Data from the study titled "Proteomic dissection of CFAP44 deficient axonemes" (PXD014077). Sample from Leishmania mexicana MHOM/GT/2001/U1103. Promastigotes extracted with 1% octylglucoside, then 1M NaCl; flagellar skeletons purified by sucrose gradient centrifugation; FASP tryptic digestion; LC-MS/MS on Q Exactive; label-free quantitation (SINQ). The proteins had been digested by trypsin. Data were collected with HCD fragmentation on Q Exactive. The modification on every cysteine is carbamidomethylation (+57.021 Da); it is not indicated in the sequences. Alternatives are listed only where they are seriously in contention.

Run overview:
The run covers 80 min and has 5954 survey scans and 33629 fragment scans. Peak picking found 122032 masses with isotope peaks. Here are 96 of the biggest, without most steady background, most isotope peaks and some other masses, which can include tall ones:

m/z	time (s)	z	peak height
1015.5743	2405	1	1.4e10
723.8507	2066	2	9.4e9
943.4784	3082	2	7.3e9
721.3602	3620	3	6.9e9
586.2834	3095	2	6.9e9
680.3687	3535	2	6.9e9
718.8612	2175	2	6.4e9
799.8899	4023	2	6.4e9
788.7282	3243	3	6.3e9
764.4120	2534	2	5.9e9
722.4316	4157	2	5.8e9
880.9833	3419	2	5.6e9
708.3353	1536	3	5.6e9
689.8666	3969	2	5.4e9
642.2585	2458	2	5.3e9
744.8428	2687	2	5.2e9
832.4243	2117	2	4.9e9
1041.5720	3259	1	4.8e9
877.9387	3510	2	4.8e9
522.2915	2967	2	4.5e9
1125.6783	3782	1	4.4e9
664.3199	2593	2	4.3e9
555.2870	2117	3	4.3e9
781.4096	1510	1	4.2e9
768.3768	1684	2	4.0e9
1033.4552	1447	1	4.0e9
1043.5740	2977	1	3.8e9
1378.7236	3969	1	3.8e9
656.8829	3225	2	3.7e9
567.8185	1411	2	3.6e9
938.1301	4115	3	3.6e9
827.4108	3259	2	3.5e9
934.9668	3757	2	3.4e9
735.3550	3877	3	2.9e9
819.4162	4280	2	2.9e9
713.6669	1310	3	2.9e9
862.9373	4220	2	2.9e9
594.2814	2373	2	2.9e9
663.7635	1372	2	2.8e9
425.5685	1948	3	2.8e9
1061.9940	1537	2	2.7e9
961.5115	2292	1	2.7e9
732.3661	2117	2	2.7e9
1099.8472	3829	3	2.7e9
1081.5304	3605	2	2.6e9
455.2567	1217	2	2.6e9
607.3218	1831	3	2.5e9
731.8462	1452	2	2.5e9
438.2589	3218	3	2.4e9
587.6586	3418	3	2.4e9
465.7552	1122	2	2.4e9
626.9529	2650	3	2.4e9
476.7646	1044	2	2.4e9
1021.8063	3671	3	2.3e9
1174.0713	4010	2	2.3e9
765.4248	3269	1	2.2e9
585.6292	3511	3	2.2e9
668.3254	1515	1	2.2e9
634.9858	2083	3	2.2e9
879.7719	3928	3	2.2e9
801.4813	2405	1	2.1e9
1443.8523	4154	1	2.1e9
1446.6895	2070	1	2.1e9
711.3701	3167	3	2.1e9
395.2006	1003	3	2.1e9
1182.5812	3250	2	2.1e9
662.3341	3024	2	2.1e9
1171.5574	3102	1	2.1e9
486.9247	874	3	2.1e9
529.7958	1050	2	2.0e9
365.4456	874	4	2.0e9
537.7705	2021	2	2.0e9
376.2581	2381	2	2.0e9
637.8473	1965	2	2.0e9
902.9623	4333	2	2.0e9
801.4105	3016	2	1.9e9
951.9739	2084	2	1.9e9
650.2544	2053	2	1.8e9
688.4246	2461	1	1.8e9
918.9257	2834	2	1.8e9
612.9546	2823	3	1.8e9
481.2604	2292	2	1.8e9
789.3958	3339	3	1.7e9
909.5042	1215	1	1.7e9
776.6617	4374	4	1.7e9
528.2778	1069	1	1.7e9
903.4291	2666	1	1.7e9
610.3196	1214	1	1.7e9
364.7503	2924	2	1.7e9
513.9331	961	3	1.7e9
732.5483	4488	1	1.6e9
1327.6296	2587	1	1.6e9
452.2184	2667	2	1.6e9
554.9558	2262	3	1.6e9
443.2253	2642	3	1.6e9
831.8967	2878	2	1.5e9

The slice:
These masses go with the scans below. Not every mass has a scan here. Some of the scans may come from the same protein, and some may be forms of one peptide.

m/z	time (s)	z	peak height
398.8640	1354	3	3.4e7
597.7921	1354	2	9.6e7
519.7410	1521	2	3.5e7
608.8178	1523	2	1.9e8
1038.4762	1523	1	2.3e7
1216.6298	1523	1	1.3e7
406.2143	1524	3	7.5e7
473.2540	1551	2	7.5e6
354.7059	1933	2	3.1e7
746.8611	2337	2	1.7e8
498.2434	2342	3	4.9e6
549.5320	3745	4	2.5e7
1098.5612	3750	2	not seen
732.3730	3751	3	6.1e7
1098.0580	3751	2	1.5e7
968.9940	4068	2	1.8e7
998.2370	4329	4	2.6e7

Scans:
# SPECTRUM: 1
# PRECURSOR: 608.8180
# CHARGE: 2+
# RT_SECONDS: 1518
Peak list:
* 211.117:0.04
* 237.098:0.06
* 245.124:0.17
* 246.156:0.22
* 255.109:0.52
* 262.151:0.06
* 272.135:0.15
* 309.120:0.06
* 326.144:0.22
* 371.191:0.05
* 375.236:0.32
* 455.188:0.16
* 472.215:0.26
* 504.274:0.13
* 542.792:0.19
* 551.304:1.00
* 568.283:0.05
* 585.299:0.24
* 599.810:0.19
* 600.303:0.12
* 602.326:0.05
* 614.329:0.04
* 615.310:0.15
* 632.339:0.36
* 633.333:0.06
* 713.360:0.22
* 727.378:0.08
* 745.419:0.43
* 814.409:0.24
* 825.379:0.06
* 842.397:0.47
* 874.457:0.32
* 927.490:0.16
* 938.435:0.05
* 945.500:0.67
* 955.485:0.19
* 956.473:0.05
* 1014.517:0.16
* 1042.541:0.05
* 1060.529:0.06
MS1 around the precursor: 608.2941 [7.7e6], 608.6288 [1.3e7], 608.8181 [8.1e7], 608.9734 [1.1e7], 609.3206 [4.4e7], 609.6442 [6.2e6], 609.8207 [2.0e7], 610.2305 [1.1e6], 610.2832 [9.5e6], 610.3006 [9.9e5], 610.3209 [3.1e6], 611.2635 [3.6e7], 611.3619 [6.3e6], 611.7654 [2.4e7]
Peak identities: 245.124 (y2-NH3), 255.109 (b2-NH3), 262.151 (y2), 272.135 (b2), 326.144 (b3-NH3), 371.191 (int(EIQ)), 375.236 (y3), 455.188 (b4-NH3), 472.215 (b4), 504.274 (y4), 542.792 (y9-NH3^2+), 551.304 (y9^2+), 585.299 (b5), 599.810 (precursor-H2O^2+), 600.303 (precursor-NH3^2+), 614.329 (y5-H2O), 615.310 (y5-NH3), 632.339 (y5), 713.360 (b6), 745.419 (y6), 814.409 (a7), 825.379 (b7-NH3), 842.397 (b7), 874.457 (y7), 927.490 (y8-H2O), 945.500 (y8), 955.485 (b8)
Assignment: DRAEIQELSR, secure
From: Uncharacterized protein (LMXM_29_3680, E9B1E2)

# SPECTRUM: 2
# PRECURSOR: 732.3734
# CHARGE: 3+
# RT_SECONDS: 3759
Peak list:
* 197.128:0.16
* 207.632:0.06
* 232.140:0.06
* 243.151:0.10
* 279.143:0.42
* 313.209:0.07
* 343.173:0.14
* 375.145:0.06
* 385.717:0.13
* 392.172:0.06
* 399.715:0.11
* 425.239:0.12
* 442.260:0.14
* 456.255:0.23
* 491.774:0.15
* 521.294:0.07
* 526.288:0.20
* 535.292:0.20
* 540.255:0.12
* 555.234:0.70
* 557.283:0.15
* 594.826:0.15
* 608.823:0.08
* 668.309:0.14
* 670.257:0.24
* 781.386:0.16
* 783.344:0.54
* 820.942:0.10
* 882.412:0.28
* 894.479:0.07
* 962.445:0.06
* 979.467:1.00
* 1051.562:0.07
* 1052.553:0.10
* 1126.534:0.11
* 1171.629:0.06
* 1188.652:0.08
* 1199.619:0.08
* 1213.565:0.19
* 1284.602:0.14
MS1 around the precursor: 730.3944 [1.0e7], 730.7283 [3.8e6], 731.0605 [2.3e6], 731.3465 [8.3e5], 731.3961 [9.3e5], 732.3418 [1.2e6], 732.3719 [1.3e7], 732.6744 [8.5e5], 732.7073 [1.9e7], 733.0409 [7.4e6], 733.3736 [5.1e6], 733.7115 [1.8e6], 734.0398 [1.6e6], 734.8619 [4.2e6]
Peak identities: 197.128 (int(PV)), 232.140 (y2), 279.143 (b4^2+), 313.209 (b2), 343.173 (b5^2+), 375.145 (y3-NH3), 392.172 (y3), 399.715 (b6^2+), 425.239 (int(PVLD)), 456.255 (b7^2+), 491.774 (b8^2+), 526.288 (b9-H2O^2+), 535.292 (b9^2+), 540.255 (b4-NH3), 555.234 (y4), 557.283 (b4), 608.823 (b10^2+), 668.309 (b5-NH3), 670.257 (y5), 783.344 (y6), 820.942 (b14^2+), 882.412 (y7), 894.479 (b7-NH3), 962.445 (y8-NH3), 979.467 (y8), 1051.562 (b9-H2O), 1052.553 (b9-NH3), 1126.534 (y9), 1199.619 (b10-NH3), 1213.565 (y10), 1284.602 (y11)
Assignment: RREDQLLASFPVLDYCGR, secure
From: Uncharacterized protein (LMXM_29_3680, E9B1E2)

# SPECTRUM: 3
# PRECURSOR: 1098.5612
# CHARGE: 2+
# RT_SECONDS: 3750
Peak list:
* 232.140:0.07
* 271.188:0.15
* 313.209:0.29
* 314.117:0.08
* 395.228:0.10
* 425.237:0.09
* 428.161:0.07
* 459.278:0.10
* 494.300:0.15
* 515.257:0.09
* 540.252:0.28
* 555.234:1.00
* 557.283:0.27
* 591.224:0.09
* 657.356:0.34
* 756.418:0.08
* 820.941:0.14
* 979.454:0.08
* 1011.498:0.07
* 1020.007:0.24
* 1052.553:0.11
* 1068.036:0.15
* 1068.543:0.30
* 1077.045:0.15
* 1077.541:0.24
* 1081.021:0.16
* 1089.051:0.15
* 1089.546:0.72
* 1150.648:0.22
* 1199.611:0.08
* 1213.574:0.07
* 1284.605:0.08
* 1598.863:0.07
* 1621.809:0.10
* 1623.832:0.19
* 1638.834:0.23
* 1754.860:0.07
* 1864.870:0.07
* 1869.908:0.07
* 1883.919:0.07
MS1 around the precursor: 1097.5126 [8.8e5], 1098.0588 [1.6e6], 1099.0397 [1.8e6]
Peak identities: 232.140 (y2), 313.209 (b2), 425.237 (int(PVLD)), 540.252 (b4-NH3), 555.234 (y4), 557.283 (b4), 657.356 (b11^2+), 820.941 (b14^2+), 979.454 (y8), 1011.498 (y17-NH3^2+), 1020.007 (y17^2+), 1052.553 (b9-NH3), 1089.051 (precursor-H2O^2+), 1089.546 (precursor-NH3^2+), 1199.611 (b10-NH3), 1213.574 (y10), 1284.605 (y11), 1621.809 (y14-NH3), 1623.832 (b14-NH3), 1638.834 (y14), 1864.870 (y16-H2O)
Assignment: RREDQLLASFPVLDYCGR selected as M+1, secure
From: Uncharacterized protein (LMXM_29_3680, E9B1E2)

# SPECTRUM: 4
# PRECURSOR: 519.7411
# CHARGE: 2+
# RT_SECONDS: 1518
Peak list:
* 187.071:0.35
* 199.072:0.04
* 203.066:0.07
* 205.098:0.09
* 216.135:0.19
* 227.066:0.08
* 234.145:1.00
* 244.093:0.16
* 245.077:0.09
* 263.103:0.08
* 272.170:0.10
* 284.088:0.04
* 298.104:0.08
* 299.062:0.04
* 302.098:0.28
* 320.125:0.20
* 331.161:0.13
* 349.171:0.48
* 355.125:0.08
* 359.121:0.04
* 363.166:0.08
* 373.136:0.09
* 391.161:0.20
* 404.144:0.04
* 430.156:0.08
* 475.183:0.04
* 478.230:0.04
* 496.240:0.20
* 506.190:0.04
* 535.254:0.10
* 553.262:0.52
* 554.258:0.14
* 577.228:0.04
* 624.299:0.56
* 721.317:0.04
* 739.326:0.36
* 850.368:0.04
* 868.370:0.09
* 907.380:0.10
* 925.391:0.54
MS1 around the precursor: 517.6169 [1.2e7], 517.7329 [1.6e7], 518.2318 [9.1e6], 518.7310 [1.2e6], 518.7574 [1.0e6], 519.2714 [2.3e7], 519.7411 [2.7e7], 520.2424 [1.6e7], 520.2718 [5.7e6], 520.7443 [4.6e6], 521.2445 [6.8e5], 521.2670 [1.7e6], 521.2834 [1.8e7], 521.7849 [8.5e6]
Peak identities: 187.071 (int(GE)), 203.066 (int(DS)), 205.098 (int(GF)), 216.135 (y2-H2O), 227.066 (int(ED-H2O)), 234.145 (y2), 244.093 (int(DAG)), 245.077 (int(ED)), 263.103 (int(FD)), 284.088 (int(GED-H2O)), 302.098 (int(GED)), 320.125 (int(GFD)), 331.161 (y3-H2O), 349.171 (y3), 373.136 (int(GEDA)), 391.161 (int(DAGF)), 478.230 (y4-H2O), 496.240 (y4), 535.254 (y5-H2O), 553.262 (y5), 624.299 (y6), 721.317 (y7-H2O), 739.326 (y7), 868.370 (y8), 907.380 (y9-H2O), 925.391 (y9)
Assignment: LGEDAGFDSK, secure
From: Uncharacterized protein (LMXM_29_3680, E9B1E2)

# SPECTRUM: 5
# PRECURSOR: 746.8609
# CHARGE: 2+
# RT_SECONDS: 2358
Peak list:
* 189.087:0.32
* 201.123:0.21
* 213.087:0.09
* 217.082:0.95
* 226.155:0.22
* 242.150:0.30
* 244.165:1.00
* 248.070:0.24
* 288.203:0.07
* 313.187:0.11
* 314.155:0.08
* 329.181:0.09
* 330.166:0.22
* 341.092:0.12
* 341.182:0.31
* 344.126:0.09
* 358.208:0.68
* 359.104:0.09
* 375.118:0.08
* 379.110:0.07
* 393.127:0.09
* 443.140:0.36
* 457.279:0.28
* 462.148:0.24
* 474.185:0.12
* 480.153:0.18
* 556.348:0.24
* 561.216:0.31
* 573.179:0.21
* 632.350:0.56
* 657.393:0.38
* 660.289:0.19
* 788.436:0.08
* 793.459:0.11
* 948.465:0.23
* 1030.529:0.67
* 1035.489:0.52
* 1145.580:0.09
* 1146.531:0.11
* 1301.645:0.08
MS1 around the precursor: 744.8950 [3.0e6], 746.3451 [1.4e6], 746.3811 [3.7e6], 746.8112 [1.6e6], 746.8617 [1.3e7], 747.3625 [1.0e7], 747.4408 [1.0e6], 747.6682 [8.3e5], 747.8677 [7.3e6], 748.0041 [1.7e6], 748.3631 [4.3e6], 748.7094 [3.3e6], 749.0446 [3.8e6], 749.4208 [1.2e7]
Peak identities: 189.087 (a2), 201.123 (int(TV)), 217.082 (b2), 226.155 (y2-H2O), 242.150 (int(LQ)), 244.165 (y2), 248.070 (int(SC)), 313.187 (int(VVN)), 329.181 (int(LQS)), 330.166 (b3), 341.182 (y3-NH3), 358.208 (y3), 375.118 (int(CMT-H2O)), 379.110 (int(SCM)), 393.127 (int(CMT)), 457.279 (y4), 556.348 (y5), 657.393 (y6), 788.436 (y7), 948.465 (y8), 1035.489 (y9), 1146.531 (y10-NH3)
Assignment: TDLQSCMTVVNPK, secure
From: Uncharacterized protein (LMXM_29_3680, E9B1E2)

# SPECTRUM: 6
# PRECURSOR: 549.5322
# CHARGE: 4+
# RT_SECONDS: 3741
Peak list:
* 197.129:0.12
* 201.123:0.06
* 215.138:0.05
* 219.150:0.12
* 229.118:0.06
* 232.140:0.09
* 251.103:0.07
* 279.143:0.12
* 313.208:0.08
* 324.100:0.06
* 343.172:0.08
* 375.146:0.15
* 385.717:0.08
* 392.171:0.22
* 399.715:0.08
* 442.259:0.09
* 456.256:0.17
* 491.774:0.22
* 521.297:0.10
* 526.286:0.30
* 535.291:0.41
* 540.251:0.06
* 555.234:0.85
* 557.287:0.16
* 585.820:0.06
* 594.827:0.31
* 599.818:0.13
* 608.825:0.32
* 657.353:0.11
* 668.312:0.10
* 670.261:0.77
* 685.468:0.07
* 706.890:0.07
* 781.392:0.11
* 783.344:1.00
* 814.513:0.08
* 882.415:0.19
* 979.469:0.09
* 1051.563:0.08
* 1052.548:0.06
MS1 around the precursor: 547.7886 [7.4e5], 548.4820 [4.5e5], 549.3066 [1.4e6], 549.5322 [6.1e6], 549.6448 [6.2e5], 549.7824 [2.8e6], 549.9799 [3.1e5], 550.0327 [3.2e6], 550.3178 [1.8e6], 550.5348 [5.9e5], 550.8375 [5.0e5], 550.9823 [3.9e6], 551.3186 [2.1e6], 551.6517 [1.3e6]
The same neutral mass as scan 2, at another charge and at about the same time. The peaks in common include that scan's b10^2+, y2, y3, y4, y5, y6, y7 and y8.
Peak identities: 197.129 (int(PV)), 229.118 (b5^3+), 232.140 (y2), 279.143 (b4^2+), 313.208 (b2), 324.100 (int(YC)), 343.172 (b5^2+), 375.146 (y3-NH3), 392.171 (y3), 399.715 (b6^2+), 456.256 (b7^2+), 491.774 (b8^2+), 526.286 (b9-H2O^2+), 535.291 (b9^2+), 540.251 (b4-NH3), 555.234 (y4), 599.818 (b10-H2O^2+), 608.825 (b10^2+), 657.353 (b11^2+), 668.312 (b5-NH3), 670.261 (y5), 706.890 (b12^2+), 781.392 (b6-NH3), 783.344 (y6), 882.415 (y7), 979.469 (y8), 1051.563 (b9-H2O), 1052.548 (b9-NH3)
Assignment: RREDQLLASFPVLDYCGR, secure
From: Uncharacterized protein (LMXM_29_3680, E9B1E2)

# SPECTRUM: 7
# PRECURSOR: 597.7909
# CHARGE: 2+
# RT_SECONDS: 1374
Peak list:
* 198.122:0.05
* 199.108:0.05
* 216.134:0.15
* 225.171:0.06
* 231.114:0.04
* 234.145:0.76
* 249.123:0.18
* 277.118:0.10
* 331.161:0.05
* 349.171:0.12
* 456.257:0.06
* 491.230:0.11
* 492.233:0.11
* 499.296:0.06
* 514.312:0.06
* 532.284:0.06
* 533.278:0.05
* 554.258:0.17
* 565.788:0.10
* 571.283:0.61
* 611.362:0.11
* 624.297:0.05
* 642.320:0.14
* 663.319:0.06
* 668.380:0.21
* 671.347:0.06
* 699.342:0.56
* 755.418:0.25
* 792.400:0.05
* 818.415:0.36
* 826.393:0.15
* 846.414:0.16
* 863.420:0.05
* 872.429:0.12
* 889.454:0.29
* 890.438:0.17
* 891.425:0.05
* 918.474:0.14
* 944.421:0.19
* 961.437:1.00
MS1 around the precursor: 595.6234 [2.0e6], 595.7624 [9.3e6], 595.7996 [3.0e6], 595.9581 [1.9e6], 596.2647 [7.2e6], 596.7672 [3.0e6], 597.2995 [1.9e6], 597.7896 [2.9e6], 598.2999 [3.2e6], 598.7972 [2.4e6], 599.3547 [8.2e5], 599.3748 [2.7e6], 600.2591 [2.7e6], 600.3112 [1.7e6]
Against scan 4, this peptide measures about 156.10 Da heavier. The peaks in common include that scan's y2, y3 and y6.
Peak identities: 216.134 (y2-H2O), 234.145 (y2), 331.161 (y3-H2O), 349.171 (y3), 456.257 (b4), 554.258 (b5-NH3), 571.283 (b5), 624.297 (y6), 642.320 (b6), 671.347 (a7), 699.342 (b7), 818.415 (a8), 846.414 (b8), 961.437 (b9)
Assignment: RLGEDAGFDSK, secure
From: Uncharacterized protein (LMXM_29_3680, E9B1E2)

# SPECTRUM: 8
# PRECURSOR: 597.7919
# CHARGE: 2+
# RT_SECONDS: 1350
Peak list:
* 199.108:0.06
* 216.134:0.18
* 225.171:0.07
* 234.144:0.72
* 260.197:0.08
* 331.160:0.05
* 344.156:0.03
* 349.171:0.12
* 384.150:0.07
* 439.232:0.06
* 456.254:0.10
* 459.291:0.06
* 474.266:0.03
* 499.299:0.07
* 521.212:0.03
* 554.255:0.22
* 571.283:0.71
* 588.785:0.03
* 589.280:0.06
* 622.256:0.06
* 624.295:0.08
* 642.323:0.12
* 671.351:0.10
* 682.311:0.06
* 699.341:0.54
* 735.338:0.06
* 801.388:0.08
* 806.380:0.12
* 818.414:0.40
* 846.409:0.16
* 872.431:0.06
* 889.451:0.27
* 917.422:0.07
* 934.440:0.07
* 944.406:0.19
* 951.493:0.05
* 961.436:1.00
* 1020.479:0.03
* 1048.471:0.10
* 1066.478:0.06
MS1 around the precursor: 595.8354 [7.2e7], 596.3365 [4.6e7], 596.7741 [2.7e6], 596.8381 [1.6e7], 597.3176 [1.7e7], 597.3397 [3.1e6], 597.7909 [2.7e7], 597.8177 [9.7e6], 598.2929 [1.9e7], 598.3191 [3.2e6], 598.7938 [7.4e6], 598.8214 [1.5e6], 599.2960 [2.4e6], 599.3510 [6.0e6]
The same precursor as scan 7 and at about the same time. The peaks in common include scan 7's b5, b6, b7, b8, b9, y2, y3 and y6.
Peak identities: 216.134 (y2-H2O), 234.144 (y2), 331.160 (y3-H2O), 349.171 (y3), 439.232 (b4-NH3), 456.254 (b4), 554.255 (b5-NH3), 571.283 (b5), 588.785 (precursor-H2O^2+), 589.280 (precursor-NH3^2+), 624.295 (y6), 642.323 (b6), 671.351 (a7), 682.311 (b7-NH3), 699.341 (b7), 818.414 (a8), 846.409 (b8), 944.406 (b9-NH3), 961.436 (b9), 1020.479 (a10), 1048.471 (b10)
Assignment: RLGEDAGFDSK, secure
From: Uncharacterized protein (LMXM_29_3680, E9B1E2)

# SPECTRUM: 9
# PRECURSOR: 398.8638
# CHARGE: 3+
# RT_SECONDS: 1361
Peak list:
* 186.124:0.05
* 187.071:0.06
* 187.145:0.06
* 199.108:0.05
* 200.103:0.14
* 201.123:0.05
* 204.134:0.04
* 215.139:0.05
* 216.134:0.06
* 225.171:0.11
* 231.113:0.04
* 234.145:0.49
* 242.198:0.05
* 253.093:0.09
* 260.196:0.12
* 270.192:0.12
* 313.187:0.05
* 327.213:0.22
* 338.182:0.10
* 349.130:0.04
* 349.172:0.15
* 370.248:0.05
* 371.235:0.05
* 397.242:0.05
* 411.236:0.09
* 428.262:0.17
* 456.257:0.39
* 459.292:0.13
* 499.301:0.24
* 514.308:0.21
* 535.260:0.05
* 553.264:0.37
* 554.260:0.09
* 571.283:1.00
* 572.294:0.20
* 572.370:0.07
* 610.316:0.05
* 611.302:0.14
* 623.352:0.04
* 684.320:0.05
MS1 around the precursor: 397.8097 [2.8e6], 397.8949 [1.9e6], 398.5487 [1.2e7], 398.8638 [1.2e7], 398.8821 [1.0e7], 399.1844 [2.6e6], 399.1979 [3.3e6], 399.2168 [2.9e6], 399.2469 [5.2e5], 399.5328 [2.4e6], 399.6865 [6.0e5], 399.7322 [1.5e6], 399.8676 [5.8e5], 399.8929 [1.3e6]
Same neutral mass as scan 8, at another charge and at about the same time. Recurring here: that scan's b4, b5, y2 and y3.
Peak identities: 187.071 (int(GE)), 216.134 (y2-H2O), 234.145 (y2), 242.198 (a2), 270.192 (b2), 327.213 (b3), 349.172 (y3), 428.262 (a4), 456.257 (b4), 553.264 (y5), 554.260 (b5-NH3), 571.283 (b5)
Assignment: RLGEDAGFDSK, secure
From: Uncharacterized protein (LMXM_29_3680, E9B1E2)

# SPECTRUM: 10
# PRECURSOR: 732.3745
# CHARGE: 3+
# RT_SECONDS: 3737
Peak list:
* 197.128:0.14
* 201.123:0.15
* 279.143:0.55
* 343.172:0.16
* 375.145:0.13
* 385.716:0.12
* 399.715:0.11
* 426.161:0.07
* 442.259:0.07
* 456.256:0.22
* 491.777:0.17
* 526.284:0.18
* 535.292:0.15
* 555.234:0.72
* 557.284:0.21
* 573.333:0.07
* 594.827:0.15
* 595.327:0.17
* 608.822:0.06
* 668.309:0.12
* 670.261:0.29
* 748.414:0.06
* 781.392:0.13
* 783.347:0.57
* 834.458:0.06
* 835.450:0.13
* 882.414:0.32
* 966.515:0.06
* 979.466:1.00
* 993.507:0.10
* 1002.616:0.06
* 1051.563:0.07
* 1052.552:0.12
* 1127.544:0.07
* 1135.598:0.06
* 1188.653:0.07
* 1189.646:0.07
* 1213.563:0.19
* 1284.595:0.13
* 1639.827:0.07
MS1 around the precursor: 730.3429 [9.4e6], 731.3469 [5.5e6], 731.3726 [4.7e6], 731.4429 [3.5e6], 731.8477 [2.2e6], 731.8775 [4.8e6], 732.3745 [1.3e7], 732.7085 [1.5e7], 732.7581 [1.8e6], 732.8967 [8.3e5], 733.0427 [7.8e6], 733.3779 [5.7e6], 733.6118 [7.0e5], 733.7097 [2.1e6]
Same neutral mass as scan 6, in a different charge state and at about the same time. The peaks in common include that scan's b8^2+, b9^2+, b10^2+, y4, y5, y6, y7 and y8.
Peak identities: 197.128 (int(PV)), 279.143 (b4^2+), 343.172 (b5^2+), 375.145 (y3-NH3), 399.715 (b6^2+), 456.256 (b7^2+), 491.777 (b8^2+), 526.284 (b9-H2O^2+), 535.292 (b9^2+), 555.234 (y4), 557.284 (b4), 608.822 (b10^2+), 668.309 (b5-NH3), 670.261 (y5), 781.392 (b6-NH3), 783.347 (y6), 882.414 (y7), 979.466 (y8), 1051.563 (b9-H2O), 1052.552 (b9-NH3), 1213.563 (y10), 1284.595 (y11)
Assignment: RREDQLLASFPVLDYCGR, secure
From: Uncharacterized protein (LMXM_29_3680, E9B1E2)

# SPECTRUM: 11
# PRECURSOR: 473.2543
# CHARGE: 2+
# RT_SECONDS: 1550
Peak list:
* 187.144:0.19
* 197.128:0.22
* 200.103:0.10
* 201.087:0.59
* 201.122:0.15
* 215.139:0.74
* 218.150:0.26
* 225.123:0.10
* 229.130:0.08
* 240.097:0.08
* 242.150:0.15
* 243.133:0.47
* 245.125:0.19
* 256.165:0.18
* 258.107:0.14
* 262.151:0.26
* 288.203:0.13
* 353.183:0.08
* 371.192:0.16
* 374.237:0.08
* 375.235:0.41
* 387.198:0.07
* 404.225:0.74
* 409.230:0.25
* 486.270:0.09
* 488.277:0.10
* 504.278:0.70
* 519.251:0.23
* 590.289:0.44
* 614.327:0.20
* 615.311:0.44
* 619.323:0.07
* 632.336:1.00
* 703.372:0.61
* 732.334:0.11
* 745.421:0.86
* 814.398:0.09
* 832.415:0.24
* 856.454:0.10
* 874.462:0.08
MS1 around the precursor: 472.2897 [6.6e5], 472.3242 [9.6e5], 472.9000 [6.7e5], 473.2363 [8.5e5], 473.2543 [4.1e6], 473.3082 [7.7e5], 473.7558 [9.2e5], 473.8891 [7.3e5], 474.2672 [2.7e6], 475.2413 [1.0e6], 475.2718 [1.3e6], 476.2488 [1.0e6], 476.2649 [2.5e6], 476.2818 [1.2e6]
Compared with scan 1, the neutral mass is about 271.13 Da lighter. Shared peaks include that scan's y2, y3, y4, y5, y6 and y7. Moved by the same mass: scan 1's b4 to 201.087 (b2 here).
Peak identities: 201.087 (b2), 201.122 (int(LS)), 215.139 (int(EI-CO)), 225.123 (int(EI-H2O)), 240.097 (int(QE-H2O)), 242.150 (int(IQ)), 243.133 (int(EI)), 245.125 (y2-NH3), 258.107 (int(QE)), 262.151 (y2), 353.183 (int(EIQ-H2O)), 371.192 (int(EIQ)), 375.235 (y3), 486.270 (y4-H2O), 504.278 (y4), 614.327 (y5-H2O), 615.311 (y5-NH3), 632.336 (y5), 745.421 (y6), 856.454 (y7-H2O), 874.462 (y7)
Assignment: AEIQELSR, secure
From: Uncharacterized protein (LMXM_29_3680, E9B1E2)

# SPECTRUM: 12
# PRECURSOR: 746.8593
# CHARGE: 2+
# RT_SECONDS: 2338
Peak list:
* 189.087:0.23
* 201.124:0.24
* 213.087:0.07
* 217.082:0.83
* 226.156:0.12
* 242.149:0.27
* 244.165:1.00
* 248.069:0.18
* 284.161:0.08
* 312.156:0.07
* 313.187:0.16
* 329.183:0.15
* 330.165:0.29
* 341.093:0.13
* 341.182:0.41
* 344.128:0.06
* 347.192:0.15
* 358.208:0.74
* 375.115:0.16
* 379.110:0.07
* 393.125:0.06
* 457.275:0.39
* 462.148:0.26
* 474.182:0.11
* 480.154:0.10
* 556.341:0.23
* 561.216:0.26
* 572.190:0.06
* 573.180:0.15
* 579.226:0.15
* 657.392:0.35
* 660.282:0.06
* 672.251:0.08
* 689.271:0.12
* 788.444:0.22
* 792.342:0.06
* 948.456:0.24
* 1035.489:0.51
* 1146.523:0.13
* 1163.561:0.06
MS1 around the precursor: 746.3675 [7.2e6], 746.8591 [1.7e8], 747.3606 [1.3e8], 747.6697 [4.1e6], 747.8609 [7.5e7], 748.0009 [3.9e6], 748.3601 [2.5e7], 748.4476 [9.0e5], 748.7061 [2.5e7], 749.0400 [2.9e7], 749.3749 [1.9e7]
The same precursor as scan 5 and at about the same time. Recurring here: that scan's b3, y2, y3, y4, y5, y6, y8 and y9.
Peak identities: 189.087 (a2), 201.124 (int(TV)), 217.082 (b2), 226.156 (y2-H2O), 242.149 (int(LQ)), 244.165 (y2), 248.069 (int(SC)), 312.156 (b3-H2O), 313.187 (int(VVN)), 329.183 (int(LQS)), 330.165 (b3), 341.182 (y3-NH3), 358.208 (y3), 375.115 (int(CMT-H2O)), 379.110 (int(SCM)), 393.125 (int(CMT)), 457.275 (y4), 480.154 (int(SCMT)), 556.341 (y5), 657.392 (y6), 948.456 (y8), 1035.489 (y9), 1146.523 (y10-NH3), 1163.561 (y10)
Assignment: TDLQSCMTVVNPK, secure
From: Uncharacterized protein (LMXM_29_3680, E9B1E2)

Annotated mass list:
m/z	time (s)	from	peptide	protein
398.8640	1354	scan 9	RLGEDAGFDSK	Uncharacterized protein (E9B1E2)
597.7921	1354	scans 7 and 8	RLGEDAGFDSK	Uncharacterized protein (E9B1E2)
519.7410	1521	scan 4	LGEDAGFDSK	Uncharacterized protein (E9B1E2)
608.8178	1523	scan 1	DRAEIQELSR	Uncharacterized protein (E9B1E2)
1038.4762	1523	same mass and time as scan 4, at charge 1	LGEDAGFDSK	Uncharacterized protein (E9B1E2)
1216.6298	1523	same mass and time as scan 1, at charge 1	DRAEIQELSR	Uncharacterized protein (E9B1E2)
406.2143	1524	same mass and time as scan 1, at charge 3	DRAEIQELSR	Uncharacterized protein (E9B1E2)
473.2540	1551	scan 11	AEIQELSR	Uncharacterized protein (E9B1E2)
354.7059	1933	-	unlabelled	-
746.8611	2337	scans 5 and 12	TDLQSCMTVVNPK	Uncharacterized protein (E9B1E2)
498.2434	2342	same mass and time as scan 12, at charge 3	TDLQSCMTVVNPK	Uncharacterized protein (E9B1E2)
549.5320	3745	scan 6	RREDQLLASFPVLDYCGR	Uncharacterized protein (E9B1E2)
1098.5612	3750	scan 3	RREDQLLASFPVLDYCGR selected as M+1	Uncharacterized protein (E9B1E2)
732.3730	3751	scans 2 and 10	RREDQLLASFPVLDYCGR	Uncharacterized protein (E9B1E2)
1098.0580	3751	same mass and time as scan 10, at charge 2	RREDQLLASFPVLDYCGR	Uncharacterized protein (E9B1E2)
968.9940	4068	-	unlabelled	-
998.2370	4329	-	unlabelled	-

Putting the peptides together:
- Scans 1, 2, 3, 4, 5, 6, 7, 8, 9, 10, 11 and 12: 6 peptides of Uncharacterized protein (LMXM_29_3680, E9B1E2). These scans cover residues 31-61, 96-105 and 123-133 of its 442 residues.